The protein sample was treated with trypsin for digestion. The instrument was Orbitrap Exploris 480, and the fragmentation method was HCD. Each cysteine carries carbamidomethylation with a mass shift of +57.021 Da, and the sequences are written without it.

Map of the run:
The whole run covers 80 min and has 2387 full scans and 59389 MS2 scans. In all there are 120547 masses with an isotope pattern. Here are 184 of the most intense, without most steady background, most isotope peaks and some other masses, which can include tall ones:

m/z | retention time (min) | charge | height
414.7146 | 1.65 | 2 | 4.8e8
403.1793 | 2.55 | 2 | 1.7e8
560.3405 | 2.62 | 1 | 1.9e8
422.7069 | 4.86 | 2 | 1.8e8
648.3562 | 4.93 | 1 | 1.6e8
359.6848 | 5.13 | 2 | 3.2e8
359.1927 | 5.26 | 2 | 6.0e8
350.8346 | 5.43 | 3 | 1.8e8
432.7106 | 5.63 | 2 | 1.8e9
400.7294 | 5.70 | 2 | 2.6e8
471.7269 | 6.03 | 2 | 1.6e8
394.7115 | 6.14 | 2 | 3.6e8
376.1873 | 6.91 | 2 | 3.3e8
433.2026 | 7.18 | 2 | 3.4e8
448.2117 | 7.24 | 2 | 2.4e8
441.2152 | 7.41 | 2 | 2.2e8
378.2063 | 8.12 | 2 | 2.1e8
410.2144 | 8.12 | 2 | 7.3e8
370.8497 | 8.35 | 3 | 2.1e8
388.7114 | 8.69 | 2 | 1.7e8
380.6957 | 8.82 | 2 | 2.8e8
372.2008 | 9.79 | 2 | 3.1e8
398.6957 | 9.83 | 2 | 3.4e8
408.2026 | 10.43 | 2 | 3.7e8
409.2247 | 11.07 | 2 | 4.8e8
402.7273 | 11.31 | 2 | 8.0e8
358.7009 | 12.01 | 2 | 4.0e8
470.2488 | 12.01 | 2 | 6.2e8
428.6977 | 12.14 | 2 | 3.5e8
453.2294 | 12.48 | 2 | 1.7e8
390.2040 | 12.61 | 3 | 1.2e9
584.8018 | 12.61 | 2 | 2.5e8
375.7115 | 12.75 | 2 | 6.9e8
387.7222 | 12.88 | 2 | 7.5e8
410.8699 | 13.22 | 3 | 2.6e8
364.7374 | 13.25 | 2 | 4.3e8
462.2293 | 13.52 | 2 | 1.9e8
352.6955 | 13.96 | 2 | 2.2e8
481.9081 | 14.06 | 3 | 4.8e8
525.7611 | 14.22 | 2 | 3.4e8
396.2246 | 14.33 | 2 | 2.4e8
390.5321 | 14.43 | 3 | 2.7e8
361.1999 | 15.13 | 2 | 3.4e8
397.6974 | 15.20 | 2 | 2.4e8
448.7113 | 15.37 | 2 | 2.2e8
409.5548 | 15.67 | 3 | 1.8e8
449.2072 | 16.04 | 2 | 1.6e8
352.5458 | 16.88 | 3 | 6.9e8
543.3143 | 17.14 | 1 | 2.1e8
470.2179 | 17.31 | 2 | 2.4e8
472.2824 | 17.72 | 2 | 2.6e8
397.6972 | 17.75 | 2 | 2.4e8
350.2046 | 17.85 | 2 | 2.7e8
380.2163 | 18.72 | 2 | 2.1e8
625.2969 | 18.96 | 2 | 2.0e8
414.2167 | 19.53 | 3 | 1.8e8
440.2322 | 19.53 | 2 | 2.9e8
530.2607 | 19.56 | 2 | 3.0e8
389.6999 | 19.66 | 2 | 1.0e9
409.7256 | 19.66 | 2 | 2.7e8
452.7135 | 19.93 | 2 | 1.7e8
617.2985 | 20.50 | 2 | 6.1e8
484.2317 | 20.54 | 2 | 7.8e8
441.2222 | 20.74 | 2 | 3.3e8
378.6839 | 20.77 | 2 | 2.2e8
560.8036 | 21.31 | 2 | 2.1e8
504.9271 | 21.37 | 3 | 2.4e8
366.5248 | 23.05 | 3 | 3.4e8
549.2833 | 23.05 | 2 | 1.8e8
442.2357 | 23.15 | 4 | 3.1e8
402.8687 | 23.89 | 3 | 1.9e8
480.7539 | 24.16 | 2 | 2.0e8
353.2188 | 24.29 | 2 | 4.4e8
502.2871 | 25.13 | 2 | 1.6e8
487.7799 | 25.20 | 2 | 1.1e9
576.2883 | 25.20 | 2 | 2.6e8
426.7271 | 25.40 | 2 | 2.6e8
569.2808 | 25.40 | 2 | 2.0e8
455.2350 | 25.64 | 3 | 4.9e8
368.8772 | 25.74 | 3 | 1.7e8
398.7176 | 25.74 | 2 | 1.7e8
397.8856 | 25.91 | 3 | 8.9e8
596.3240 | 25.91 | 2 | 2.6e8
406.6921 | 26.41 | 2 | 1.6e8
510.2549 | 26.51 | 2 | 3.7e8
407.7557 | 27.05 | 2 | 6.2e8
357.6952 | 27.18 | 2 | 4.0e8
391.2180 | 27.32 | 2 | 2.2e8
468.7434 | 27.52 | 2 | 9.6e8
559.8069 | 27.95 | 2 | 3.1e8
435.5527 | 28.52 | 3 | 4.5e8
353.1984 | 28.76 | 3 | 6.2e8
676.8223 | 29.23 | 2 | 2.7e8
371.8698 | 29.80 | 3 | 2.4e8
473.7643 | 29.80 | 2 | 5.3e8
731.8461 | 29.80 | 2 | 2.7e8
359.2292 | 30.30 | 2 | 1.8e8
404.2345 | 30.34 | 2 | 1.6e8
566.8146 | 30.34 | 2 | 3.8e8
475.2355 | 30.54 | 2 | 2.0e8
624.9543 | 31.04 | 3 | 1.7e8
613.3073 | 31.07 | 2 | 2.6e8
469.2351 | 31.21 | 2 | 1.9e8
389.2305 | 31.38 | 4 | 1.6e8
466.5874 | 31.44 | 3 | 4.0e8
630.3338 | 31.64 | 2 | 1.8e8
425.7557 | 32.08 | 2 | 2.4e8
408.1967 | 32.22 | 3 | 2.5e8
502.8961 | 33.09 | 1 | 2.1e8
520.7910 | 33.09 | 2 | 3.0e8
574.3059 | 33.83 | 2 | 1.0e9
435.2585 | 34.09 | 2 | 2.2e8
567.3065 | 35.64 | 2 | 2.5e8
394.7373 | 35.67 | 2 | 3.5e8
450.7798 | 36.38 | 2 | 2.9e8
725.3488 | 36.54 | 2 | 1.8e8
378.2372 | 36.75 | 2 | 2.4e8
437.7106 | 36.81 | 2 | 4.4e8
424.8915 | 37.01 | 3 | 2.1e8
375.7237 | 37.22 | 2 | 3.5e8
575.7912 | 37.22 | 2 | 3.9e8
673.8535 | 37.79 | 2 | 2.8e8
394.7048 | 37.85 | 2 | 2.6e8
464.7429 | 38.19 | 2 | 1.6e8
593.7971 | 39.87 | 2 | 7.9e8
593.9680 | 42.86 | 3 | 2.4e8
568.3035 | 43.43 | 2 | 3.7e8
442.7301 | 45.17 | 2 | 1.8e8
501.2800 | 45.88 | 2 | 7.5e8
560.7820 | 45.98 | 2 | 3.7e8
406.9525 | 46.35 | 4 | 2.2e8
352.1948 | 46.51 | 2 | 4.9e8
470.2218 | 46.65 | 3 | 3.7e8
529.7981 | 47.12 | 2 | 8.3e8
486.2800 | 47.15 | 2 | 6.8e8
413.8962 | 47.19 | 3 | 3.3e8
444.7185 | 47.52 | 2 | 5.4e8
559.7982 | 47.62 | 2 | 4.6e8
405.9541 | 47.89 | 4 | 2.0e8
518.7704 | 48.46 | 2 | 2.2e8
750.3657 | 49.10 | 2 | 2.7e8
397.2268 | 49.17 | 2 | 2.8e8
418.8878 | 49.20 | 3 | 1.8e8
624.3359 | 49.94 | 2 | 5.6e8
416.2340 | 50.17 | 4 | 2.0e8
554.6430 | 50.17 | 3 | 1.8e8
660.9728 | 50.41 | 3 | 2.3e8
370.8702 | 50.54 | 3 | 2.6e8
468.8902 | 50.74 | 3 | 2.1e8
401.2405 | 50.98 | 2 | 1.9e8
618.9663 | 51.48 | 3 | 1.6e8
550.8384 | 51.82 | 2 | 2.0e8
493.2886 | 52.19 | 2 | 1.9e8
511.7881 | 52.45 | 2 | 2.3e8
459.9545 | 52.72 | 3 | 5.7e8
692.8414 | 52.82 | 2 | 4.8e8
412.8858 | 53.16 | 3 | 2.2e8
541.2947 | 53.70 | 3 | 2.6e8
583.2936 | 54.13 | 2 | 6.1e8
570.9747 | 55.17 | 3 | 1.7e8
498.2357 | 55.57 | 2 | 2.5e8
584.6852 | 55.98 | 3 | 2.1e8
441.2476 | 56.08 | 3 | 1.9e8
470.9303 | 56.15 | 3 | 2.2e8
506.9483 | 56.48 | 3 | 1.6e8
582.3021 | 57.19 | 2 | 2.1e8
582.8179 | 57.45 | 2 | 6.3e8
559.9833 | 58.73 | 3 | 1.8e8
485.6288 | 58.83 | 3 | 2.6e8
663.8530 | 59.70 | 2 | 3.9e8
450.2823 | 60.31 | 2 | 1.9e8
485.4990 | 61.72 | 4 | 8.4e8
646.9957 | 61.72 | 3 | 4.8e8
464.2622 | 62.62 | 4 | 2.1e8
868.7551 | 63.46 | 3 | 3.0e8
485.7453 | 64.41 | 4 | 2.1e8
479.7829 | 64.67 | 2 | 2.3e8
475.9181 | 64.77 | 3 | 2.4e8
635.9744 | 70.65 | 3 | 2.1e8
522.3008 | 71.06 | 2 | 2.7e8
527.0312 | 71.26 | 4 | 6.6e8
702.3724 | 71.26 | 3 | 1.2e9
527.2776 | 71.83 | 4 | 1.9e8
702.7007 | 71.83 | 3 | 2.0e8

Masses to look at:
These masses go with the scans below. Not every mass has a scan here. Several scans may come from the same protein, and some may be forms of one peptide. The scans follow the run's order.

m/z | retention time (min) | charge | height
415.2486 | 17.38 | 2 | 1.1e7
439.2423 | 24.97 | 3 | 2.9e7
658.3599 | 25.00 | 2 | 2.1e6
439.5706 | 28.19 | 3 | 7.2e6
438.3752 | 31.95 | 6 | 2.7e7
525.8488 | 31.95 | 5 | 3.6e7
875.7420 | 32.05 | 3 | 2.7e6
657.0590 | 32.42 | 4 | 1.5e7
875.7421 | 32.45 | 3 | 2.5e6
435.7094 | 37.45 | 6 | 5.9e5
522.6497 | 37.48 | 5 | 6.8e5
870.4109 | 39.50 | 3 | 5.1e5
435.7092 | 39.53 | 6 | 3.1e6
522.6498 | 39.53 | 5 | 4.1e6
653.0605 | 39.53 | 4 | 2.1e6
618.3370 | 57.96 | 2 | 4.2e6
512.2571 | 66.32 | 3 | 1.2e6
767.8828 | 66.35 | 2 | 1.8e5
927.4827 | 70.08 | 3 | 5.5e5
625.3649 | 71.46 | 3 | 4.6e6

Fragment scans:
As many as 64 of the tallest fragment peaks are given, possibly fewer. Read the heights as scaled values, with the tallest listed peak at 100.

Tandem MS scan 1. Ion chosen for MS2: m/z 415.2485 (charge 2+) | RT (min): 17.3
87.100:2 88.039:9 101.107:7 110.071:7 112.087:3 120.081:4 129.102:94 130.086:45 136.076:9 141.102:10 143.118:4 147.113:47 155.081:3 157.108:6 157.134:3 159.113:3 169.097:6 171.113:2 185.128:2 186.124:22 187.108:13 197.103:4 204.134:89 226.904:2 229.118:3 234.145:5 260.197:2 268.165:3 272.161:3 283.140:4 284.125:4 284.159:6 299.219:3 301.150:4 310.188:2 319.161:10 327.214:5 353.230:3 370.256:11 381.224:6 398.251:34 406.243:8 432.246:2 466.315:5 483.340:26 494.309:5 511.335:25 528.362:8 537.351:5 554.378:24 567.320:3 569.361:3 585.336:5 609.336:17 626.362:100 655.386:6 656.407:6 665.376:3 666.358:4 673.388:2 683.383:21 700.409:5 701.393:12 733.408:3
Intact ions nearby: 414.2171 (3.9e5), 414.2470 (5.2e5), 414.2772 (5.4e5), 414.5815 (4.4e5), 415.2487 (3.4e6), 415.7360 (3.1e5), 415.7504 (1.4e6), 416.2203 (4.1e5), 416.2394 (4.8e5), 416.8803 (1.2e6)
Ion assignments:
| m/z | ion |
|---|---|
| 147.113 | y1 +K |
| 204.134 | y2 +G |
| 319.161 | y3 +D |
| 432.246 | y4 +L |
| 673.388 | y7 +GIA |
| 327.214 | b3 +RGI |
| 398.251 | b4 +A |
| 511.335 | b5 +L |
| 626.362 | b6 +D |
| 683.383 | b7 +G |
| 129.102 | y1-H2O |
| 130.086 | y1-NH3 |
| 186.124 | y2-H2O |
| 187.108 | y2-NH3 |
| 301.150 | y3-H2O |
| 197.103 | b2-NH3 |
| 310.188 | b3-NH3 |
| 381.224 | b4-NH3 |
| 494.309 | b5-NH3 |
| 609.336 | b6-NH3 |
| 665.376 | b7-H2O |
| 666.358 | b7-NH3 |
| 299.219 | a3 |
| 370.256 | a4 |
| 483.340 | a5 |
| 655.386 | a7 |
| 406.243 | parent-H2O^2+ |
| 143.118 | int. GI-CO |
| 157.134 | int. IA-CO |
| 171.113 | int. GI |
| 185.128 | int. IA |
| 229.118 | int. LD |
| 88.039 | imm(D) |
| 101.107 | imm(K) |
| 112.087 | imm(R-NH3) |
Candidates:
1. RGIALDGK (confidence 45%)
2. RGLALDGK (confidence 45%)

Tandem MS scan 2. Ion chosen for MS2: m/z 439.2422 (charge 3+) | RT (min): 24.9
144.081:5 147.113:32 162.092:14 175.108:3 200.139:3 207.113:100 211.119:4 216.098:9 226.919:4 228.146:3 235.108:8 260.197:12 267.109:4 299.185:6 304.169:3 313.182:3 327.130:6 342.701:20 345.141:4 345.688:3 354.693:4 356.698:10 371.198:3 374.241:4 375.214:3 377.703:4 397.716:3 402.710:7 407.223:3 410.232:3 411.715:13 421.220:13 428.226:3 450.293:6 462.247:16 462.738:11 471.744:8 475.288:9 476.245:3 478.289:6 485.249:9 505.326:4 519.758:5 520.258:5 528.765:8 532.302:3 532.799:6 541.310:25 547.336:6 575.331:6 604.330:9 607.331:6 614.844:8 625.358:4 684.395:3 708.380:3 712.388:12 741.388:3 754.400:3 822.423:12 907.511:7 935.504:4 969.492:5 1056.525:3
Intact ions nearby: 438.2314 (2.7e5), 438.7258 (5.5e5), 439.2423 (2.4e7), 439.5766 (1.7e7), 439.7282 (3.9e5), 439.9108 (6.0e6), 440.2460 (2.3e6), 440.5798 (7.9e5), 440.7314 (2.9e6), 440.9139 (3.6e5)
Ion assignments:
| m/z | ion |
|---|---|
| 147.113 | y1 +K |
| 260.197 | y2 +L |
| 374.241 | y3 +N |
| 475.288 | y4 +T |
| 604.330 | y5 +E |
| 741.388 | y6 +H |
| 371.198 | y6^2+ |
| 541.310 | y9^2+ +ARI |
| 614.844 | y10^2+ +F |
| 410.232 | y10^3+ |
| 235.108 | b2 +SF |
| 462.247 | b4 +AR |
| 575.331 | b5 +I |
| 712.388 | b6 +H |
| 356.698 | b6^2+ |
| 421.220 | b7^2+ +E |
| 471.744 | b8^2+ +T |
| 1056.525 | b9 +N |
| 528.765 | b9^2+ |
| 532.302 | y9-H2O^2+ |
| 532.799 | y9-NH3^2+ |
| 462.738 | b8-H2O^2+ |
| 519.758 | b9-H2O^2+ |
| 207.113 | a2 |
| 547.336 | a5 |
| 684.395 | a6 |
| 216.098 | int. TN |
| 228.146 | int. AR |
| 267.109 | int. HE |
| 327.130 | int. ETN-H2O |
| 345.141 | int. ETN |
| 375.214 | int. FAR |
| 478.289 | int. ARIH |
| 520.258 | b9-H2O^2+ iso1 |
Candidates:
1. SFARIHETNLK (confidence 99%)

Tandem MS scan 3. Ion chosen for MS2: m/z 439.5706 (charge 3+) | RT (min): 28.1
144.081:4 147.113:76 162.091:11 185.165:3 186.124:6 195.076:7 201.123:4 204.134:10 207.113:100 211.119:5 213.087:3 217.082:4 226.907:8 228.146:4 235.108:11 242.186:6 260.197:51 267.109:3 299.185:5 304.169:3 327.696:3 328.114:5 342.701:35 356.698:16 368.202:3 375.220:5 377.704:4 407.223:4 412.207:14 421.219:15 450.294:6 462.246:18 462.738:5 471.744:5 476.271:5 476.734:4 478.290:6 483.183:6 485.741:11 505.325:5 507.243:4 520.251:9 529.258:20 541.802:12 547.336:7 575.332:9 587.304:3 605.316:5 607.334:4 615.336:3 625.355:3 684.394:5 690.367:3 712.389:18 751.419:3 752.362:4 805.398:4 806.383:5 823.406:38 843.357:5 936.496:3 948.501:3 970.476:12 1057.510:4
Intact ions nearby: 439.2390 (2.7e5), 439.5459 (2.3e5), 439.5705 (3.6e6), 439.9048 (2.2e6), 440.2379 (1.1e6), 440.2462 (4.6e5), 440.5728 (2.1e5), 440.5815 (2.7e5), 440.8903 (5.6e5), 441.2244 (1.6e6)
Compared with scan 2, the neutral mass is about 0.99 Da heavier. Recurring here: that scan's b4, b5, b6, b6^2+, b7^2+, b8^2+, y1 and y2. Moved by the same mass, divided by the ion's charge: scan 2's b9 to 1057.510, b9^2+ to 529.258, y3 to 375.220, y4 to 476.271, y5 to 605.316.
Ion assignments:
| m/z | ion |
|---|---|
| 147.113 | y1 +K |
| 260.197 | y2 +L |
| 375.220 | y3 +N(+0.98) |
| 476.271 | y4 +T |
| 605.316 | y5 +E |
| 541.802 | y9^2+ |
| 615.336 | y10^2+ +F |
| 235.108 | b2 +SF |
| 462.246 | b4 +AR |
| 575.332 | b5 +I |
| 712.389 | b6 +H |
| 356.698 | b6^2+ |
| 421.219 | b7^2+ +E |
| 471.744 | b8^2+ +T |
| 1057.510 | b9 +N(+0.98) |
| 529.258 | b9^2+ |
| 242.186 | y2-H2O |
| 587.304 | y5-H2O |
| 462.738 | b8-H2O^2+ |
| 520.251 | b9-H2O^2+ |
| 207.113 | a2 |
| 547.336 | a5 |
| 684.394 | a6 |
| 217.082 | int. TN(+0.98) |
| 228.146 | int. AR |
| 267.109 | int. HE |
| 478.290 | int. ARIH |
| 483.183 | int. HETN(+0.98) |
Candidates:
1. SFARIHETN(+0.98)LK (confidence 99%)

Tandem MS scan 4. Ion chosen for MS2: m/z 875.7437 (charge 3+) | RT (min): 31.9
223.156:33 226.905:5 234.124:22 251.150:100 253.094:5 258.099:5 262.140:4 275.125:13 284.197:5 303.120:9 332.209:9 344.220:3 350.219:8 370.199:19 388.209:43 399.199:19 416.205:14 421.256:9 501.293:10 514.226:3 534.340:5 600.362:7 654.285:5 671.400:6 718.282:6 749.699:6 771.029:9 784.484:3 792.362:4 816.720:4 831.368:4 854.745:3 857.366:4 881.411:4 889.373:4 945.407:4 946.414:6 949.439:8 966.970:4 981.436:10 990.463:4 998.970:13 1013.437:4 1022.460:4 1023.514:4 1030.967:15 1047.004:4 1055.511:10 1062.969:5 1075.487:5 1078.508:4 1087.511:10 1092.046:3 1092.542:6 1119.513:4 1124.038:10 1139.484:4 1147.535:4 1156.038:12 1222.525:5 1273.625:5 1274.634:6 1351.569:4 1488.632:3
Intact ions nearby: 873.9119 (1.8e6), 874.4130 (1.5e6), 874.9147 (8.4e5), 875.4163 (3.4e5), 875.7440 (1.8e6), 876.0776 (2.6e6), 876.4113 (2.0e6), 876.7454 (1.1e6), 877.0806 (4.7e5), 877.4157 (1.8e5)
Ion assignments:
| m/z | ion |
|---|---|
| 262.140 | y2 +DK |
| 399.199 | y3 +H |
| 514.226 | y4 +D |
| 718.282 | y6 +GM(+15.99) |
| 831.368 | y7 +L |
| 945.407 | y8 +N |
| 1139.484 | y10 +GH |
| 1013.437 | y18^2+ |
| 1062.969 | y19^2+ +V |
| 1119.513 | y20^2+ +L |
| 792.362 | y21^3+ +H |
| 251.150 | b2 +IH |
| 388.209 | b3 +H |
| 501.293 | b4 +L |
| 600.362 | b5 +V |
| 671.400 | b6 +A |
| 784.484 | b7 +I |
| 654.285 | y6-CH4SO |
| 881.411 | y8-CH4SO |
| 1075.487 | y10-CH4SO |
| 981.436 | y18-CH4SO^2+ |
| 1030.967 | y19-CH4SO^2+ |
| 1087.511 | y20-CH4SO^2+ |
| 370.199 | b3-H2O |
| 223.156 | a2 |
| 253.094 | int. DH |
| 275.125 | int. HH |
| 284.197 | int. LVA |
| 350.219 | int. HLV |
| 421.256 | int. HLVA |
Candidates:
1. IHHLVAIAMAHEM(+31.99)GHNLGM(+15.99)DHDK (confidence 45%)
2. IHHLVAIAM(+31.99)AHEMGHNLGM(+15.99)DHDK (confidence 40%)

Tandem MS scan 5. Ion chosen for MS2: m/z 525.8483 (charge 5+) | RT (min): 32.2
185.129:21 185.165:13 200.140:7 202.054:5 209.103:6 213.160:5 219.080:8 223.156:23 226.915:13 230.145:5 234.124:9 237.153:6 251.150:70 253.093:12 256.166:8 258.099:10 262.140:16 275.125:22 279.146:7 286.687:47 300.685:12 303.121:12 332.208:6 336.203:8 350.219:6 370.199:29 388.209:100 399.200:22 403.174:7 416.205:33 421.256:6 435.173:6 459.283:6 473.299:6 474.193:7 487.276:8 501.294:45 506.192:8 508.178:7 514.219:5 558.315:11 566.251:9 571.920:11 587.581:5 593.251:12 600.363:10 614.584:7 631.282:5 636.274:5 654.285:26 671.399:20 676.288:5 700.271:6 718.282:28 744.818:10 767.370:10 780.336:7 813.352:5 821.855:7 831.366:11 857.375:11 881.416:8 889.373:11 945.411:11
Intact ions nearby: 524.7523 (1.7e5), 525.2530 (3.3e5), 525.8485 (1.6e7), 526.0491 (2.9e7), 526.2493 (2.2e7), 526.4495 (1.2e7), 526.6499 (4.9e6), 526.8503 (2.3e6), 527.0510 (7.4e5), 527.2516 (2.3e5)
Ion assignments:
| m/z | ion |
|---|---|
| 262.140 | y2 +DK |
| 399.200 | y3 +H |
| 718.282 | y6 +GM(+15.99)D |
| 831.366 | y7 +L |
| 945.411 | y8 +N |
| 614.584 | y16^3+ |
| 251.150 | b2 +IH |
| 388.209 | b3 +H |
| 501.294 | b4 +L |
| 600.363 | b5 +V |
| 300.685 | b5^2+ |
| 671.399 | b6 +A |
| 336.203 | b6^2+ |
| 654.285 | y6-CH4SO |
| 700.271 | y6-H2O |
| 767.370 | y7-CH4SO |
| 813.352 | y7-H2O |
| 881.416 | y8-CH4SO |
| 370.199 | b3-H2O |
| 223.156 | a2 |
| 473.299 | a4 |
| 185.129 | int. AI |
| 185.165 | int. LV-CO |
| 209.103 | int. AH |
| 213.160 | int. LV |
| 253.093 | int. DH |
| 256.166 | int. AIA |
| 275.125 | int. HH |
| 350.219 | int. HLV |
| 421.256 | int. HLVA |
| 487.276 | int. HHLV |
Candidates:
1. IHHLVAIAM(+31.99)AHEMGHNLGM(+15.99)DHDK (confidence 45%)
2. IHHLVAIAMAHEM(+31.99)GHNLGM(+15.99)DHDK (confidence 40%)

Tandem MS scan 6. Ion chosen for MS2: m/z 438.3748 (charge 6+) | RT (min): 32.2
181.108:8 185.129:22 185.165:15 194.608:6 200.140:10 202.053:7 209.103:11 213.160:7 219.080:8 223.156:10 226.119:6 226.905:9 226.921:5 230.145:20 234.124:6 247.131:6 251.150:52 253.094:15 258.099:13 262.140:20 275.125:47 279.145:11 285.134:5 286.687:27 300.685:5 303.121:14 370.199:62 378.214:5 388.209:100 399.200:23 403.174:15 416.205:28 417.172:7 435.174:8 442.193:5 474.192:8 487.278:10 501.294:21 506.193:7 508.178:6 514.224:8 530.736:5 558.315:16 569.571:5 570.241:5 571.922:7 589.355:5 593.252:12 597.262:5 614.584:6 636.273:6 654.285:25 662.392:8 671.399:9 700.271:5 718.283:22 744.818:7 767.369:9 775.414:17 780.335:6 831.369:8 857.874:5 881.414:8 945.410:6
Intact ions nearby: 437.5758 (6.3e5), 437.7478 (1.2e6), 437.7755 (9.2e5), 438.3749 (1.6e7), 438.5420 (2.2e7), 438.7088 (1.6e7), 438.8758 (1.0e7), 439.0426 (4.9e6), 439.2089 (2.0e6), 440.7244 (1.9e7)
Ion assignments:
| m/z | ion |
|---|---|
| 262.140 | y2 +DK |
| 399.200 | y3 +H |
| 514.224 | y4 +D |
| 718.283 | y6 +GM(+15.99) |
| 831.369 | y7 +L |
| 945.410 | y8 +N |
| 614.584 | y16^3+ |
| 251.150 | b2 +IH |
| 388.209 | b3 +H |
| 194.608 | b3^2+ |
| 501.294 | b4 +L |
| 300.685 | b5^2+ +V |
| 671.399 | b6 +A |
| 597.262 | y5-CH4SO |
| 654.285 | y6-CH4SO |
| 700.271 | y6-H2O |
| 767.369 | y7-CH4SO |
| 881.414 | y8-CH4SO |
| 370.199 | b3-H2O |
| 223.156 | a2 |
| 181.108 | int. AH-CO |
| 185.129 | int. AI |
| 185.165 | int. LV-CO |
| 209.103 | int. AH |
| 213.160 | int. LV |
| 247.131 | int. HH-CO |
| 253.094 | int. DH |
| 275.125 | int. HH |
| 487.278 | int. HHLV |
Candidates:
1. IHHLVAIAM(+31.99)AHEMGHNLGM(+15.99)DHDK (confidence 50%)
2. IHHLVAIAMAHEM(+31.99)GHNLGM(+15.99)DHDK (confidence 40%)

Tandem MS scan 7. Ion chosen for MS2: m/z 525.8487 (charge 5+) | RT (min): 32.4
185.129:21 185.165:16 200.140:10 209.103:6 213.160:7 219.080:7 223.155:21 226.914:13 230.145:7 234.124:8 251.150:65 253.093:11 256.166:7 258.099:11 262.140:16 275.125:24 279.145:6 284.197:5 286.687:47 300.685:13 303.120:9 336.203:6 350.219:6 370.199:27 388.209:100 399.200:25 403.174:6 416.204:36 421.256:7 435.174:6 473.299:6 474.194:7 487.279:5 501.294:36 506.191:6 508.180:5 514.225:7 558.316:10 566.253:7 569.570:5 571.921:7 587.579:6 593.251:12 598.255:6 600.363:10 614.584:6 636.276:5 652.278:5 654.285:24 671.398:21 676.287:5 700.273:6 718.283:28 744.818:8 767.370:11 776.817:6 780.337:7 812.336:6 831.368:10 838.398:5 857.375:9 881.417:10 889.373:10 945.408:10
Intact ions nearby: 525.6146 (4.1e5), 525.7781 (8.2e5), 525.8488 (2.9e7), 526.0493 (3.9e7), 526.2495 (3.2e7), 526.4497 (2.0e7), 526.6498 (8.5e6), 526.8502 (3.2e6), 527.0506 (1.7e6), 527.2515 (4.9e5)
Ion assignments:
| m/z | ion |
|---|---|
| 262.140 | y2 +DK |
| 399.200 | y3 +H |
| 514.225 | y4 +D |
| 718.283 | y6 +GM(+15.99) |
| 831.368 | y7 +L |
| 945.408 | y8 +N |
| 614.584 | y16^3+ |
| 652.278 | y17^3+ +I |
| 251.150 | b2 +IH |
| 388.209 | b3 +H |
| 501.294 | b4 +L |
| 600.363 | b5 +V |
| 300.685 | b5^2+ |
| 671.398 | b6 +A |
| 336.203 | b6^2+ |
| 654.285 | y6-CH4SO |
| 700.273 | y6-H2O |
| 767.370 | y7-CH4SO |
| 881.417 | y8-CH4SO |
| 370.199 | b3-H2O |
| 223.155 | a2 |
| 473.299 | a4 |
| 185.129 | int. AI |
| 185.165 | int. LV-CO |
| 209.103 | int. AH |
| 213.160 | int. LV |
| 253.093 | int. DH |
| 256.166 | int. AIA |
| 275.125 | int. HH |
| 284.197 | int. LVA |
| 350.219 | int. HLV |
| 421.256 | int. HLVA |
| 487.279 | int. HHLV |
Candidates:
1. IHHLVAIAM(+31.99)AHEMGHNLGM(+15.99)DHDK (confidence 45%)
2. IHHLVAIAMAHEM(+31.99)GHNLGM(+15.99)DHDK (confidence 40%)

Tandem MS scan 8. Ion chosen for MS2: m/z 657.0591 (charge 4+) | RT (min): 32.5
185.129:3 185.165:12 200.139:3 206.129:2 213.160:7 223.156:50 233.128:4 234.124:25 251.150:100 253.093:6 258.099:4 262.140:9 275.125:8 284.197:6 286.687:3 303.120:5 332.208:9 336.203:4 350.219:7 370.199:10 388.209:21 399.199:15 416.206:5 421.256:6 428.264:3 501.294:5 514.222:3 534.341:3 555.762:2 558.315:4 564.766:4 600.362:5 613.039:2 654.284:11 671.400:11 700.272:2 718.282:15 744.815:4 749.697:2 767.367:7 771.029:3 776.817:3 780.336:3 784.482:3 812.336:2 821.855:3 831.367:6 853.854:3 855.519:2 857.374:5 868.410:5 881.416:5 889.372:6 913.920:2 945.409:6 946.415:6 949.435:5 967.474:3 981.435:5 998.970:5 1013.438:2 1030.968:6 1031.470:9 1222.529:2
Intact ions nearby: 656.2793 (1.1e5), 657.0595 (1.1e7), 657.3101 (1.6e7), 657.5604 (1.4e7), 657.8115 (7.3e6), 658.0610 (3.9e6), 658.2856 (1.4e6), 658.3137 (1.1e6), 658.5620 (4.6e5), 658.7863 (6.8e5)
Ion assignments:
| m/z | ion |
|---|---|
| 262.140 | y2 +DK |
| 399.199 | y3 +H |
| 514.222 | y4 +D |
| 718.282 | y6 +GM(+15.99) |
| 831.367 | y7 +L |
| 945.409 | y8 +N |
| 1013.438 | y18^2+ |
| 251.150 | b2 +IH |
| 388.209 | b3 +H |
| 501.294 | b4 +L |
| 600.362 | b5 +V |
| 671.400 | b6 +A |
| 336.203 | b6^2+ |
| 784.482 | b7 +I |
| 855.519 | b8 +A |
| 428.264 | b8^2+ |
| 654.284 | y6-CH4SO |
| 700.272 | y6-H2O |
| 767.367 | y7-CH4SO |
| 881.416 | y8-CH4SO |
| 981.435 | y18-CH4SO^2+ |
| 370.199 | b3-H2O |
| 223.156 | a2 |
| 185.129 | int. AI |
| 185.165 | int. LV-CO |
| 213.160 | int. LV |
| 253.093 | int. DH |
| 275.125 | int. HH |
| 284.197 | int. LVA |
| 350.219 | int. HLV |
| 421.256 | int. HLVA |
| 946.415 | y8 iso1 |
Candidates:
1. IHHLVAIAM(+31.99)AHEMGHNLGM(+15.99)DHDK (confidence 45%)
2. IHHLVAIAMAHEM(+31.99)GHNLGM(+15.99)DHDK (confidence 45%)

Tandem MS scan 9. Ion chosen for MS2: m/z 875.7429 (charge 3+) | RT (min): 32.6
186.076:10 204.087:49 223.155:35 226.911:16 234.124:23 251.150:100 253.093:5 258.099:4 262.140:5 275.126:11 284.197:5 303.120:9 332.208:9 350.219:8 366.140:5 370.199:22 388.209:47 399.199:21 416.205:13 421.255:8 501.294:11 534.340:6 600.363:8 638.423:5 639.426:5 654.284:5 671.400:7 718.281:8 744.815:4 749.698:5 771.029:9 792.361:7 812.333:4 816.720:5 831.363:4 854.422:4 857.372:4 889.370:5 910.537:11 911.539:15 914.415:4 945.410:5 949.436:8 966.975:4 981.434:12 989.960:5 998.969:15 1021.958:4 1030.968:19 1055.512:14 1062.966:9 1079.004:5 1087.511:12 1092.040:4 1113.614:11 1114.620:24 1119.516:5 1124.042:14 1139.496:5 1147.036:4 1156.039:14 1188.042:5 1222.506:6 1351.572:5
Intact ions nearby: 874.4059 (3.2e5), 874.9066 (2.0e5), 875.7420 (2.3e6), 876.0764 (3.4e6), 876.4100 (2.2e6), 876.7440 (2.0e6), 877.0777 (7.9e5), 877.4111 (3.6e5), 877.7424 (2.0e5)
Ion assignments:
| m/z | ion |
|---|---|
| 262.140 | y2 +DK |
| 399.199 | y3 +H |
| 718.281 | y6 +GM(+15.99)D |
| 831.363 | y7 +L |
| 945.410 | y8 +N |
| 1139.496 | y10 +GH |
| 1062.966 | y19^2+ |
| 1119.516 | y20^2+ +L |
| 1188.042 | y21^2+ +H |
| 792.361 | y21^3+ |
| 251.150 | b2 +IH |
| 388.209 | b3 +H |
| 501.294 | b4 +L |
| 600.363 | b5 +V |
| 671.400 | b6 +A |
| 654.284 | y6-CH4SO |
| 1030.968 | y19-CH4SO^2+ |
| 1087.511 | y20-CH4SO^2+ |
| 1156.039 | y21-CH4SO^2+ |
| 370.199 | b3-H2O |
| 223.155 | a2 |
| 284.197 | int. LVA |
| 350.219 | int. HLV |
| 421.255 | int. HLVA |
Candidates:
1. IHHLVAIAMAHEM(+31.99)GHNLGM(+15.99)DHDK (confidence 50%)
2. IHHLVAIAM(+31.99)AHEMGHNLGM(+15.99)DHDK (confidence 40%)

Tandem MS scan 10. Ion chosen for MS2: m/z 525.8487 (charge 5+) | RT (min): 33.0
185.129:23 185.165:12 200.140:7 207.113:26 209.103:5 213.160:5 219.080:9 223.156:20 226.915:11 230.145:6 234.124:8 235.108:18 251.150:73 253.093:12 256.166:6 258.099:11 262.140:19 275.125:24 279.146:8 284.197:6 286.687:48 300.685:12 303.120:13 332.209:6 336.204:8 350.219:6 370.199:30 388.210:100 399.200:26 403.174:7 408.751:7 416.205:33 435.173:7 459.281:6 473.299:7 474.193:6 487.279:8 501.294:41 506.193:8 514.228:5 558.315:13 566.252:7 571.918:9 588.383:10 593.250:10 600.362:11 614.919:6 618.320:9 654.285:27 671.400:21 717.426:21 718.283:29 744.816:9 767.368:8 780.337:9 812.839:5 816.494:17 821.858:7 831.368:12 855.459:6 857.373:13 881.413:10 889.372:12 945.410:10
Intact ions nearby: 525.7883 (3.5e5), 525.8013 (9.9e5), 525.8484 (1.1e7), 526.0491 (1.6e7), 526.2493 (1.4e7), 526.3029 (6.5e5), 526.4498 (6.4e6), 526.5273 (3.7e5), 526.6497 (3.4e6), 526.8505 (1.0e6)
Ion assignments:
| m/z | ion |
|---|---|
| 262.140 | y2 +DK |
| 399.200 | y3 +H |
| 514.228 | y4 +D |
| 718.283 | y6 +GM(+15.99) |
| 831.368 | y7 +L |
| 945.410 | y8 +N |
| 251.150 | b2 +IH |
| 388.210 | b3 +H |
| 501.294 | b4 +L |
| 600.362 | b5 +V |
| 300.685 | b5^2+ |
| 671.400 | b6 +A |
| 336.204 | b6^2+ |
| 654.285 | y6-CH4SO |
| 767.368 | y7-CH4SO |
| 881.413 | y8-CH4SO |
| 370.199 | b3-H2O |
| 223.156 | a2 |
| 473.299 | a4 |
| 185.129 | int. AI |
| 185.165 | int. LV-CO |
| 209.103 | int. AH |
| 213.160 | int. LV |
| 253.093 | int. DH |
| 256.166 | int. AIA |
| 275.125 | int. HH |
| 284.197 | int. LVA |
| 350.219 | int. HLV |
| 487.279 | int. HHLV |
Candidates:
1. IHHLVAIAM(+31.99)AHEMGHNLGM(+15.99)DHDK (confidence 45%)
2. IHHLVAIAMAHEM(+31.99)GHNLGM(+15.99)DHDK (confidence 40%)

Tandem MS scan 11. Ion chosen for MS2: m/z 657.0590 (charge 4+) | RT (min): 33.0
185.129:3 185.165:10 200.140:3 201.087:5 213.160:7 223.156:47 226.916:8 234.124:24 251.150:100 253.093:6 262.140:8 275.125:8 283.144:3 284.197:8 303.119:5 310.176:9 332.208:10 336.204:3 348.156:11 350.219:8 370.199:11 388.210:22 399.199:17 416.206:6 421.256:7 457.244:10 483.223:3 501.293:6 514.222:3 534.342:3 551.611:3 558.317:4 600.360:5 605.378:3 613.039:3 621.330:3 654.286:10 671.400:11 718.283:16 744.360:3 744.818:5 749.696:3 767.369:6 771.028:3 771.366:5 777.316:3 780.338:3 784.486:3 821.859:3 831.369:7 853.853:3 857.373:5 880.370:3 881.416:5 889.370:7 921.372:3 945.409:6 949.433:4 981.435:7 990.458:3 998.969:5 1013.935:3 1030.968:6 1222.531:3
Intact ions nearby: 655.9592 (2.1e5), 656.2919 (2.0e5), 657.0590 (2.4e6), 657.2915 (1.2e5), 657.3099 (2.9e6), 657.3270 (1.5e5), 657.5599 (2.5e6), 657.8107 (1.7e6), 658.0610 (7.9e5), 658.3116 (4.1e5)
Ion assignments:
| m/z | ion |
|---|---|
| 262.140 | y2 +DK |
| 399.199 | y3 +H |
| 514.222 | y4 +D |
| 718.283 | y6 +GM(+15.99) |
| 831.369 | y7 +L |
| 945.409 | y8 +N |
| 921.372 | y16^2+ |
| 251.150 | b2 +IH |
| 388.210 | b3 +H |
| 501.293 | b4 +L |
| 600.360 | b5 +V |
| 671.400 | b6 +A |
| 336.204 | b6^2+ |
| 784.486 | b7 +I |
| 654.286 | y6-CH4SO |
| 767.369 | y7-CH4SO |
| 881.416 | y8-CH4SO |
| 889.370 | y16-CH4SO^2+ |
| 370.199 | b3-H2O |
| 223.156 | a2 |
| 185.129 | int. AI |
| 185.165 | int. LV-CO |
| 213.160 | int. LV |
| 253.093 | int. DH |
| 275.125 | int. HH |
| 284.197 | int. LVA |
| 350.219 | int. HLV |
| 421.256 | int. HLVA |
Candidates:
1. IHHLVAIAM(+31.99)AHEMGHNLGM(+15.99)DHDK (confidence 45%)
2. IHHLVAIAMAHEM(+31.99)GHNLGM(+15.99)DHDK (confidence 40%)

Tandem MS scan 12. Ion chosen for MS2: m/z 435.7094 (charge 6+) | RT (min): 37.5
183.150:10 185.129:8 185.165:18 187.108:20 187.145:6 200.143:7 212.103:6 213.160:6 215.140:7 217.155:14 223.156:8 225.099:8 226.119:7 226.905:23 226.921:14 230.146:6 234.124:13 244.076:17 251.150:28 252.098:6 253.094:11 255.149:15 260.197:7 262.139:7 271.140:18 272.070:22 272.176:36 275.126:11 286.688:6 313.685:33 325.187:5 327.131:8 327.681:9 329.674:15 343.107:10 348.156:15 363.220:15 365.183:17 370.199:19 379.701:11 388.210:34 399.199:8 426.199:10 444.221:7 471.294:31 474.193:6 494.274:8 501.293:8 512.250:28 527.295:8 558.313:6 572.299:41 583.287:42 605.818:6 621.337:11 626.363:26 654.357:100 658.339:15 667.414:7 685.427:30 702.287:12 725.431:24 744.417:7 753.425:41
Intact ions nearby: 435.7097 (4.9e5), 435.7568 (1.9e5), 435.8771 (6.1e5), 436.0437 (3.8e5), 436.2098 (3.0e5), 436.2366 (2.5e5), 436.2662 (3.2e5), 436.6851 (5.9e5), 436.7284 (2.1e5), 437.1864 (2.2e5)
Ion assignments:
| m/z | ion |
|---|---|
| 262.139 | y2 +DK |
| 399.199 | y3 +H |
| 702.287 | y6 +GMD |
| 251.150 | b2 +IH |
| 388.210 | b3 +H |
| 501.293 | b4 +L |
| 370.199 | b3-H2O |
| 223.156 | a2 |
Candidates:
1. IHHLVAIAM(+15.99)AHEM(+15.99)GHNLGMDHDK (confidence 80%)
2. IHHLVAIAM(+15.99)AHEMGHNLGM(+15.99)DHDK (confidence 5%)

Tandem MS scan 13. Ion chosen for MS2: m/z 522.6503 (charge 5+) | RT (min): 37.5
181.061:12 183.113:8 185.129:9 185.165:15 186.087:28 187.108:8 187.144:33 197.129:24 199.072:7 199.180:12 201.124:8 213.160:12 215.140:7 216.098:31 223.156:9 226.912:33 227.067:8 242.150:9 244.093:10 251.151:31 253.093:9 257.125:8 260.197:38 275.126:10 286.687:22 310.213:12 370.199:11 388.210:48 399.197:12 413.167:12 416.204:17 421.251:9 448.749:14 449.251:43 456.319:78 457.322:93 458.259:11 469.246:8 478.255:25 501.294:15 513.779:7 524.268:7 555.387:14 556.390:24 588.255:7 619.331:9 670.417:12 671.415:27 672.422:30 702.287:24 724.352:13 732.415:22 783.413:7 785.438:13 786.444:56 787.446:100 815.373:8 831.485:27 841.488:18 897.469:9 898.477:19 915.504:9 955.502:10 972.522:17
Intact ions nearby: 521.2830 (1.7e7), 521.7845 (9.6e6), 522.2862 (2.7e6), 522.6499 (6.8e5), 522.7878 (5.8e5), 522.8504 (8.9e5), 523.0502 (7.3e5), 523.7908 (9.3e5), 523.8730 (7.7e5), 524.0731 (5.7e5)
Ion assignments:
| m/z | ion |
|---|---|
| 399.197 | y3 +HDK |
| 702.287 | y6 +GMD |
| 815.373 | y7 +L |
| 251.151 | b2 +IH |
| 388.210 | b3 +H |
| 501.294 | b4 +L |
| 370.199 | b3-H2O |
| 223.156 | a2 |
Candidates:
1. IHHLVAIAM(+15.99)AHEM(+15.99)GHNLGMDHDK (confidence 90%)

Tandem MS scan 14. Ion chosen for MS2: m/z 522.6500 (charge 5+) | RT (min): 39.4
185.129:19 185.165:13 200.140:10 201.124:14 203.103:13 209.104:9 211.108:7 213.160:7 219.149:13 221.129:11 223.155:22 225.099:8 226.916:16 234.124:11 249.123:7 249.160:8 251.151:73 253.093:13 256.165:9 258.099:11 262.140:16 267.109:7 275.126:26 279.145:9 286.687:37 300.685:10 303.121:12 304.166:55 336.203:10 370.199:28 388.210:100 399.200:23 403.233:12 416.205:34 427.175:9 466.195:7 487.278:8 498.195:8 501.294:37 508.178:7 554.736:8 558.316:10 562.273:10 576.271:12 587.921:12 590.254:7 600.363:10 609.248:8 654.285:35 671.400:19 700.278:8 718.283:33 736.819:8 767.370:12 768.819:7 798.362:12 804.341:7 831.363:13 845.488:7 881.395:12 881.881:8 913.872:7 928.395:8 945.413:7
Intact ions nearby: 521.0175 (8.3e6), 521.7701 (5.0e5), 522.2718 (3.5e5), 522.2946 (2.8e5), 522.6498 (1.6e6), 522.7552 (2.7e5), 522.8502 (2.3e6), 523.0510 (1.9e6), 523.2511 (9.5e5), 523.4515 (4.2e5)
Same precursor as scan 13, but 2 min later. A modification may sit on another residue here, which would move the fragments between the two sites. The peaks in common include scan 13's b2, b3, b4 and y3.
Ion assignments:
| m/z | ion |
|---|---|
| 262.140 | y2 +DK |
| 399.200 | y3 +H |
| 718.283 | y6 +GM(+15.99)D |
| 831.363 | y7 +L |
| 945.413 | y8 +N |
| 768.819 | y13^2+ |
| 804.341 | y14^2+ +A |
| 609.248 | y16^3+ +AM(+15.99) |
| 251.151 | b2 +IH |
| 388.210 | b3 +H |
| 501.294 | b4 +L |
| 600.363 | b5 +V |
| 300.685 | b5^2+ |
| 671.400 | b6 +A |
| 336.203 | b6^2+ |
| 654.285 | y6-CH4SO |
| 767.370 | y7-CH4SO |
| 736.819 | y13-CH4SO^2+ |
| 370.199 | b3-H2O |
| 223.155 | a2 |
| 185.129 | int. AI |
| 185.165 | int. LV-CO |
| 209.104 | int. AH |
| 213.160 | int. LV |
| 225.099 | int. DH-CO |
| 253.093 | int. DH |
| 256.165 | int. AIA |
| 267.109 | int. HE |
| 275.126 | int. HH |
| 427.175 | int. AM(+15.99)AH |
| 487.278 | int. HHLV |
Candidates:
1. IHHLVAIAM(+15.99)AHEMGHNLGM(+15.99)DHDK (confidence 95%)

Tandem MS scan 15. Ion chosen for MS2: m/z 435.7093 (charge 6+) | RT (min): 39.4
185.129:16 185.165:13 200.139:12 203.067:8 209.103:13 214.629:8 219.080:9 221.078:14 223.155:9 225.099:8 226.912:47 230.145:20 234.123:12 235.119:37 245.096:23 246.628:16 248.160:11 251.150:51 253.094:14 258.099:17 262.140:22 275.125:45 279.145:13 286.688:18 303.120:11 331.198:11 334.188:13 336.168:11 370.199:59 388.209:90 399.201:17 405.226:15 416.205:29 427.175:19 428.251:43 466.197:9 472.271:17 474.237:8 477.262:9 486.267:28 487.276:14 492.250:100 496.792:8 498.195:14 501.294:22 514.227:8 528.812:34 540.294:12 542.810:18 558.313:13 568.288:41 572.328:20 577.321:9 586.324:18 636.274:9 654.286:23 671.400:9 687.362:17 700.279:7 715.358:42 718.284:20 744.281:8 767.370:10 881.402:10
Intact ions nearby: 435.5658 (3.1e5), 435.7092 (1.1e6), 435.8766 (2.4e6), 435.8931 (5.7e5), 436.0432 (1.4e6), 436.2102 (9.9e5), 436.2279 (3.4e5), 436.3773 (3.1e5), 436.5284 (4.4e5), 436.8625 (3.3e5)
Ion assignments:
| m/z | ion |
|---|---|
| 262.140 | y2 +DK |
| 399.201 | y3 +H |
| 514.227 | y4 +D |
| 718.284 | y6 +GM(+15.99) |
| 251.150 | b2 +IH |
| 388.209 | b3 +H |
| 501.294 | b4 +L |
| 671.400 | b6 +VA |
| 654.286 | y6-CH4SO |
| 700.279 | y6-H2O |
| 767.370 | y7-CH4SO |
| 370.199 | b3-H2O |
| 223.155 | a2 |
| 487.276 | int. HHLV |
Candidates:
1. IHHLVAIAMAHEM(+15.99)GHNLGM(+15.99)DHDK (confidence 45%)
2. IHHLVAIAM(+15.99)AHEMGHNLGM(+15.99)DHDK (confidence 45%)

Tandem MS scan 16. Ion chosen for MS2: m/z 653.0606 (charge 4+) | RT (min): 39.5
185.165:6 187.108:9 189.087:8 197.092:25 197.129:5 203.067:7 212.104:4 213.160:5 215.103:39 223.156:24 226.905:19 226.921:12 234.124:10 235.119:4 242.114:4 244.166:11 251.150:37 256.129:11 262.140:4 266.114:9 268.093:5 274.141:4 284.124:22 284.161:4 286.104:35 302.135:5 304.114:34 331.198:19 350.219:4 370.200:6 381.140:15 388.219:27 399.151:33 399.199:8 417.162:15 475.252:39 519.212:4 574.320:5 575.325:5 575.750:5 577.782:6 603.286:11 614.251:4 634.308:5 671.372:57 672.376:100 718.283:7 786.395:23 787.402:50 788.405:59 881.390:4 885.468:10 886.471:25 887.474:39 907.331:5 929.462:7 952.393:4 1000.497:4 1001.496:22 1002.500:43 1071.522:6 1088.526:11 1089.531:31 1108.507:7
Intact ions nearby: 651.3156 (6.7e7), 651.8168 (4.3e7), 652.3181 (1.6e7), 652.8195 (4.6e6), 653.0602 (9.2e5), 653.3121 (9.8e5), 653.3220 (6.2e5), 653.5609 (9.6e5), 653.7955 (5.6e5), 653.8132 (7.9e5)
Ion assignments:
| m/z | ion |
|---|---|
| 262.140 | y2 +DK |
| 399.199 | y3 +H |
| 718.283 | y6 +GM(+15.99)D |
| 251.150 | b2 +IH |
| 370.200 | b3-H2O |
| 223.156 | a2 |
Candidates:
1. IHHLVAIAM(+15.99)AHEMGHNLGM(+15.99)DHDK (confidence 30%)
2. IHHLVAIAMAHEM(+15.99)GHNLGM(+15.99)DHDK (confidence 25%)

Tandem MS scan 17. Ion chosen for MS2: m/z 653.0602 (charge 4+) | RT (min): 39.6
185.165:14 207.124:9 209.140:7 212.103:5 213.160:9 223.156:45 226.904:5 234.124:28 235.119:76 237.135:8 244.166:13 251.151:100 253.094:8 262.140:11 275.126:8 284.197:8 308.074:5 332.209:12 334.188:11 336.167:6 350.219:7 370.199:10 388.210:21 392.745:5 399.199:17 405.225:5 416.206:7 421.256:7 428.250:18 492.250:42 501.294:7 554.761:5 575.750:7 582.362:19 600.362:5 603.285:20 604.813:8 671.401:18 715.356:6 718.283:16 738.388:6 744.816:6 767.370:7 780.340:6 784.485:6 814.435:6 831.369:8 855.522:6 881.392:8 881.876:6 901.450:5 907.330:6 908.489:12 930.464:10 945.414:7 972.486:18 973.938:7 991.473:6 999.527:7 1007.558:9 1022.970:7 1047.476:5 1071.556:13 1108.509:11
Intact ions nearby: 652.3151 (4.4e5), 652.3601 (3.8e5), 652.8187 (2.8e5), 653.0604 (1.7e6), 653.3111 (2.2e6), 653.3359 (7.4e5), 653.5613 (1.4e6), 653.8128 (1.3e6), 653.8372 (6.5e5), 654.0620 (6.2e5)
The same neutral mass as scan 14, at another charge and at about the same time. A modification may sit on another residue here, which would move the fragments between the two sites. The peaks in common include scan 14's b4, b5, b6, y2, y3, y6, y7 and y8.
Ion assignments:
| m/z | ion |
|---|---|
| 262.140 | y2 +DK |
| 399.199 | y3 +H |
| 718.283 | y6 +GM(+15.99)D |
| 831.369 | y7 +L |
| 945.414 | y8 +N |
| 251.151 | b2 +IH |
| 388.210 | b3 +H |
| 501.294 | b4 +L |
| 600.362 | b5 +V |
| 671.401 | b6 +A |
| 784.485 | b7 +I |
| 392.745 | b7^2+ |
| 855.522 | b8 +A |
| 767.370 | y7-CH4SO |
| 370.199 | b3-H2O |
| 223.156 | a2 |
| 284.197 | int. LVA |
| 350.219 | int. HLV |
| 421.256 | int. HLVA |
Candidates:
1. IHHLVAIAMAHEM(+15.99)GHNLGM(+15.99)DHDK (confidence 55%)
2. IHHLVAIAM(+15.99)AHEMGHNLGM(+15.99)DHDK (confidence 45%)

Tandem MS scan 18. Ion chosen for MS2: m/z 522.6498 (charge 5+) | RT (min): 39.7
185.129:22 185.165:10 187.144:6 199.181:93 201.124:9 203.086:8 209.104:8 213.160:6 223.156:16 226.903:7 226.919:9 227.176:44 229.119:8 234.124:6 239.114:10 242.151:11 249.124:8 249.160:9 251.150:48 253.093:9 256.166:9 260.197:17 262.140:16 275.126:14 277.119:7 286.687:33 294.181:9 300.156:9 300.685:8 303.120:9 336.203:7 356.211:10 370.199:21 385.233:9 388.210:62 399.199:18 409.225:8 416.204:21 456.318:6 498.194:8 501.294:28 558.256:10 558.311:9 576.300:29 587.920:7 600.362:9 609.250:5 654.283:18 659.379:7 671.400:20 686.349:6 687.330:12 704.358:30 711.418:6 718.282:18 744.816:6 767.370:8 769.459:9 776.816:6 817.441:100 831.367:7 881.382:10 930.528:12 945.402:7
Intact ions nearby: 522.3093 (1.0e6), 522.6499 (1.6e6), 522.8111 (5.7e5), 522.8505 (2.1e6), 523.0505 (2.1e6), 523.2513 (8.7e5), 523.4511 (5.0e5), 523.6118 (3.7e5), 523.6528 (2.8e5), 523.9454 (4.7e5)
The same precursor as scan 14 and at about the same time. A modification may sit on another residue here, which would move the fragments between the two sites. Recurring here: that scan's b6, b6^2+, y2, y3, y6, y7, y8 and y16^3+.
Ion assignments:
| m/z | ion |
|---|---|
| 262.140 | y2 +DK |
| 399.199 | y3 +H |
| 718.282 | y6 +GM(+15.99)D |
| 831.367 | y7 +L |
| 945.402 | y8 +N |
| 776.816 | y13^2+ |
| 609.250 | y16^3+ +AMA |
| 251.150 | b2 +IH |
| 388.210 | b3 +H |
| 501.294 | b4 +L |
| 600.362 | b5 +V |
| 300.685 | b5^2+ |
| 671.400 | b6 +A |
| 336.203 | b6^2+ |
| 654.283 | y6-CH4SO |
| 767.370 | y7-CH4SO |
| 744.816 | y13-CH4SO^2+ |
| 370.199 | b3-H2O |
| 223.156 | a2 |
| 256.166 | int. AIA |
Candidates:
1. IHHLVAIAMAHEM(+15.99)GHNLGM(+15.99)DHDK (confidence 80%)
2. IHHLVAIAM(+15.99)AHEMGHNLGM(+15.99)DHDK (confidence 15%)

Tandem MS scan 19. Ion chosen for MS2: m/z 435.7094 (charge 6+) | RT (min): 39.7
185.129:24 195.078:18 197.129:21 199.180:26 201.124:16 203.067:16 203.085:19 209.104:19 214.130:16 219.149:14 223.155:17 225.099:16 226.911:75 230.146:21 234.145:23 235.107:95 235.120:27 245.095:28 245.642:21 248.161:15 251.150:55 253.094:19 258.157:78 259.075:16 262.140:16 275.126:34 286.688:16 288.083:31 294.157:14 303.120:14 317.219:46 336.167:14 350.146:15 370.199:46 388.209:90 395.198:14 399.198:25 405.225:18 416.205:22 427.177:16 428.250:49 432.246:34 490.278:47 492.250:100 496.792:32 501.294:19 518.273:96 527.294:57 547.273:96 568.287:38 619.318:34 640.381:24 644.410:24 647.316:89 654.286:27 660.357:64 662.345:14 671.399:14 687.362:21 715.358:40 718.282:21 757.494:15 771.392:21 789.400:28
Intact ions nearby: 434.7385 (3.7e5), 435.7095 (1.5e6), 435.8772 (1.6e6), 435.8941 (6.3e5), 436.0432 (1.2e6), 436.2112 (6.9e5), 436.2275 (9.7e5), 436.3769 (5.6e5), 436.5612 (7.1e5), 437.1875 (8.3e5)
The same neutral mass as scan 14, at another charge and at about the same time. A modification may sit on another residue here, which would move the fragments between the two sites. Recurring here: scan 14's b2, b3, b4, b6, y2, y3 and y6.
Ion assignments:
| m/z | ion |
|---|---|
| 262.140 | y2 +DK |
| 399.198 | y3 +H |
| 718.282 | y6 +GM(+15.99)D |
| 251.150 | b2 +IH |
| 388.209 | b3 +H |
| 501.294 | b4 +L |
| 671.399 | b6 +VA |
| 654.286 | y6-CH4SO |
| 370.199 | b3-H2O |
| 223.155 | a2 |
Candidates:
1. IHHLVAIAMAHEM(+15.99)GHNLGM(+15.99)DHDK (confidence 55%)
2. IHHLVAIAM(+15.99)AHEMGHNLGM(+15.99)DHDK (confidence 30%)

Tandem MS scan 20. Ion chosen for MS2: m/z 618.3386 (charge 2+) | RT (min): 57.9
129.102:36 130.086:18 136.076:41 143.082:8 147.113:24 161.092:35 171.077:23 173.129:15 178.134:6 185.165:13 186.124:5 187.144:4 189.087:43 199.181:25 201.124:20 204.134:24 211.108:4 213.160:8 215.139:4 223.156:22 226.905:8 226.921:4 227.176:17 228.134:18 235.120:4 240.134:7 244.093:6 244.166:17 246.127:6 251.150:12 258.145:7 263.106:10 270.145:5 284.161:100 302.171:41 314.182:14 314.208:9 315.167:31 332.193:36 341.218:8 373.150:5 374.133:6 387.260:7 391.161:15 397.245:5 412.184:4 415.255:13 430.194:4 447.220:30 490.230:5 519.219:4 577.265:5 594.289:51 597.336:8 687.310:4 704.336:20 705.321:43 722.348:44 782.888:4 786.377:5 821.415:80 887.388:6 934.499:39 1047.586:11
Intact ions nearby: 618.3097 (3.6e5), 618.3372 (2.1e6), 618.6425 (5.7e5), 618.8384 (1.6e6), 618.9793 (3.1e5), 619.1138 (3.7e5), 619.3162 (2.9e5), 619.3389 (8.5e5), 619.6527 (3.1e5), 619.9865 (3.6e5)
Ion assignments:
| m/z | ion |
|---|---|
| 147.113 | y1 +K |
| 204.134 | y2 +G |
| 332.193 | y3 +Q |
| 447.220 | y4 +D |
| 594.289 | y5 +F |
| 722.348 | y6 +Q |
| 821.415 | y7 +V |
| 934.499 | y8 +L |
| 1047.586 | y9 +L |
| 189.087 | b2 +TS |
| 302.171 | b3 +L |
| 415.255 | b4 +L |
| 129.102 | y1-H2O |
| 130.086 | y1-NH3 |
| 186.124 | y2-H2O |
| 314.182 | y3-H2O |
| 315.167 | y3-NH3 |
| 430.194 | y4-NH3 |
| 577.265 | y5-NH3 |
| 704.336 | y6-H2O |
| 705.321 | y6-NH3 |
| 171.077 | b2-H2O |
| 284.161 | b3-H2O |
| 397.245 | b4-H2O |
| 161.092 | a2 |
| 387.260 | a4 |
| 173.129 | int. SL-CO |
| 185.165 | int. LV-CO |
| 199.181 | int. LL-CO |
| 201.124 | int. SL |
| 213.160 | int. LV |
| 227.176 | int. LL |
| 228.134 | int. VQ |
| 244.093 | int. DQ |
| 314.208 | int. SLL |
| 341.218 | int. LVQ |
| 391.161 | int. QFD |
| 490.230 | int. VQFD |
| 519.219 | int. QFDQ |
Candidates:
1. TSLLVQFDQGK (confidence 99%)

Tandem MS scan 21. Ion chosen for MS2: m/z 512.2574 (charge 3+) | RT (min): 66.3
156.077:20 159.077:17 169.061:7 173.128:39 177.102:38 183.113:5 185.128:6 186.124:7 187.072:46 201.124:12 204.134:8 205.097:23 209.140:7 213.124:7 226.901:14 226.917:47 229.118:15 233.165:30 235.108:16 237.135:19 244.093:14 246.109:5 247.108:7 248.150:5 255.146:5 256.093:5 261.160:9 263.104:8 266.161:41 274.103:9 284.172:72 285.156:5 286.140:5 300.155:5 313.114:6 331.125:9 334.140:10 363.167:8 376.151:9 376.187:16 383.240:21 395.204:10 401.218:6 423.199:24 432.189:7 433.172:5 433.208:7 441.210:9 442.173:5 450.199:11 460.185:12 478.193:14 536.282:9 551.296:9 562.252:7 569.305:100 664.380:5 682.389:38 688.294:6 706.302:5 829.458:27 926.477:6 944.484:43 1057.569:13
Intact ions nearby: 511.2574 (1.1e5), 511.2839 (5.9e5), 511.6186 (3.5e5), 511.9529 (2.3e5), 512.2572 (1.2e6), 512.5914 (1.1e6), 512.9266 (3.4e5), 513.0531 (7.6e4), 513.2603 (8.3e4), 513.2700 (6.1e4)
Ion assignments:
| m/z | ion |
|---|---|
| 284.172 | y2 +HK |
| 383.240 | y3 +V |
| 569.305 | y5 +GQ(+0.98) |
| 285.156 | y5^2+ |
| 682.389 | y6 +I |
| 829.458 | y7 +F |
| 944.484 | y8 +D |
| 1057.569 | y9 +I |
| 274.103 | b3 +SGE |
| 331.125 | b4 +G |
| 478.193 | b5 +F |
| 706.302 | b7 +ID |
| 266.161 | y2-H2O |
| 926.477 | y8-H2O |
| 256.093 | b3-H2O |
| 313.114 | b4-H2O |
| 460.185 | b5-H2O |
| 688.294 | b7-H2O |
| 246.109 | a3 |
| 450.199 | a5 |
| 244.093 | int. GEG |
| 286.140 | int. GQ(+0.98)V |
| 300.155 | int. IGQ(+0.98) |
| 334.140 | int. EGF |
| 376.187 | int. FID |
| 423.199 | int. GQ(+0.98)VH |
| 433.208 | int. GFID |
Candidates:
1. SGEGFIDFIGQ(+0.98)VHK (confidence 98%)

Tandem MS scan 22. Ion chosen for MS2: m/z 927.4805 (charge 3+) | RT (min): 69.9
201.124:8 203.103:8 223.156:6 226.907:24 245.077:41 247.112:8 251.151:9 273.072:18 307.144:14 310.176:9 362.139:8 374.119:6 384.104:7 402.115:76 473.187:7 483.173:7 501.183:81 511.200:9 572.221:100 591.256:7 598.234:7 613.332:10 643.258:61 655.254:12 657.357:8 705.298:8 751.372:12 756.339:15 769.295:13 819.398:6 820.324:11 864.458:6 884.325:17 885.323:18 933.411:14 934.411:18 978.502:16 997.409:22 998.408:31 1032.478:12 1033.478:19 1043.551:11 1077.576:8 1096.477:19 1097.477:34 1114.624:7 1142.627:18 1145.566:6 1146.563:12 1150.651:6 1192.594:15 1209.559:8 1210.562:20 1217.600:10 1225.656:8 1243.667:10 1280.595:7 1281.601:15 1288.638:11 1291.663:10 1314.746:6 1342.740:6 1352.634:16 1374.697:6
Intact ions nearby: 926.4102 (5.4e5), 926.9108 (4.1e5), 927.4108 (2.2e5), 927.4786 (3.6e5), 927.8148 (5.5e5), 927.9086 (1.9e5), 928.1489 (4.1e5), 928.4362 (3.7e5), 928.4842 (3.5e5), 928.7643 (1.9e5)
Ion assignments:
| m/z | ion |
|---|---|
| 310.176 | y2 +YK |
| 751.372 | y6 |
| 864.458 | y7 +I |
| 978.502 | y8 +N |
| 1077.576 | y9 +V |
| 1192.594 | y10 +D |
| 1291.663 | y11 +V |
| 203.103 | b2 +TT |
| 1043.551 | b10 |
| 1142.627 | b11 +V |
| 1243.667 | b12 +T |
| 1342.740 | b13 +V |
| 1374.697 | y12-CH4SO |
| 1225.656 | b12-H2O |
| 613.332 | b12-H2O^2+ |
| 1114.624 | a11 |
| 1314.746 | a13 |
Candidates:
1. TTATDIRGNLVTVM(+15.99)VDVNINNNVYK (confidence 90%)

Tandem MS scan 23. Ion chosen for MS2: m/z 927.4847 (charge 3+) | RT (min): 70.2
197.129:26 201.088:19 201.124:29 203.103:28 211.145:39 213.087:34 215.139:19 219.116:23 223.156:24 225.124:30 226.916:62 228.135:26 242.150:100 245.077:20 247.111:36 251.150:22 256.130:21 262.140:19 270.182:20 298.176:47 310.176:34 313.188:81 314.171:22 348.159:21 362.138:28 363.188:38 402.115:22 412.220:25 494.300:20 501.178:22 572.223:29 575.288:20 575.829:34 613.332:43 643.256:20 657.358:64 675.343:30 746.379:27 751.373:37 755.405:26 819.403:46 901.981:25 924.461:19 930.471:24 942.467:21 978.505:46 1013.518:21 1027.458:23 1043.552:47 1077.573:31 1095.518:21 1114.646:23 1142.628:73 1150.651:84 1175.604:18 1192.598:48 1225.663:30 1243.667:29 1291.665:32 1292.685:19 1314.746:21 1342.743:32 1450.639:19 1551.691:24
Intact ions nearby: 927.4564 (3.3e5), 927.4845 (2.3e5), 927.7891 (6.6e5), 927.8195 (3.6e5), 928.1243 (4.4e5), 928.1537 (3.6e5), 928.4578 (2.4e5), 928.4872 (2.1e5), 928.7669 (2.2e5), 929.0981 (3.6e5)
Same precursor as scan 22 and at about the same time. Recurring here: scan 22's b12, b13, y2, y6, y8, y9, y10 and y11.
Ion assignments:
| m/z | ion |
|---|---|
| 310.176 | y2 +YK |
| 751.373 | y6 |
| 978.505 | y8 +NI |
| 1077.573 | y9 +V |
| 1192.598 | y10 +D |
| 1291.665 | y11 +V |
| 203.103 | b2 +TT |
| 930.471 | b9 |
| 1043.552 | b10 +L |
| 1142.628 | b11 +V |
| 1243.667 | b12 +T |
| 1342.743 | b13 +V |
| 901.981 | b17^2+ |
| 256.130 | b3-H2O |
| 1225.663 | b12-H2O |
| 613.332 | b12-H2O^2+ |
| 1314.746 | a13 |
| 314.171 | int. VDV |
| 348.159 | int. TVM(+15.99) |
| 362.138 | int. M(+15.99)VD |
Candidates:
1. TTATDIRGNLVTVM(+15.99)VDVNINNNVYK (confidence 99%)

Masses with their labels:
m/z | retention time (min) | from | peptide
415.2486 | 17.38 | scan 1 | RGIALDGK (I or L uncertain)
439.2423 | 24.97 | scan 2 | SFARIHETNLK
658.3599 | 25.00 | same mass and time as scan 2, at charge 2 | SFARIHETNLK
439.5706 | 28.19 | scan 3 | SFARIHETN(+0.98)LK
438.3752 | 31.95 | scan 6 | IHHLVAIAM(+31.99)AHEMGHNLGM(+15.99)DHDK (site uncertain)
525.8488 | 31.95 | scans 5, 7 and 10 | IHHLVAIAM(+31.99)AHEMGHNLGM(+15.99)DHDK (site uncertain)
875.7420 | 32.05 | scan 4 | IHHLVAIAMAHEM(+31.99)GHNLGM(+15.99)DHDK (site uncertain)
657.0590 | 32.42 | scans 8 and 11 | IHHLVAIAM(+31.99)AHEMGHNLGM(+15.99)DHDK (site uncertain)
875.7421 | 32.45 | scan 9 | IHHLVAIAMAHEM(+31.99)GHNLGM(+15.99)DHDK (site uncertain)
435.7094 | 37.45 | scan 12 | IHHLVAIAM(+15.99)AHEM(+15.99)GHNLGMDHDK (site uncertain)
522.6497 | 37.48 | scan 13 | IHHLVAIAM(+15.99)AHEM(+15.99)GHNLGMDHDK
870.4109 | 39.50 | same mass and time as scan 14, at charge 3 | IHHLVAIAM(+15.99)AHEMGHNLGM(+15.99)DHDK
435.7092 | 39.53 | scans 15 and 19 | IHHLVAIAMAHEM(+15.99)GHNLGM(+15.99)DHDK (site uncertain)
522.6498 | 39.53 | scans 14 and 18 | IHHLVAIAM(+15.99)AHEMGHNLGM(+15.99)DHDK
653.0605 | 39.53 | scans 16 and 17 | IHHLVAIAMAHEM(+15.99)GHNLGM(+15.99)DHDK (site uncertain)
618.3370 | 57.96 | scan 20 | TSLLVQFDQGK
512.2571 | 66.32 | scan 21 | SGEGFIDFIGQ(+0.98)VHK
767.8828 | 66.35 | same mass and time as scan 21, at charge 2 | SGEGFIDFIGQ(+0.98)VHK
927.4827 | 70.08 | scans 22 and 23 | TTATDIRGNLVTVM(+15.99)VDVNINNNVYK
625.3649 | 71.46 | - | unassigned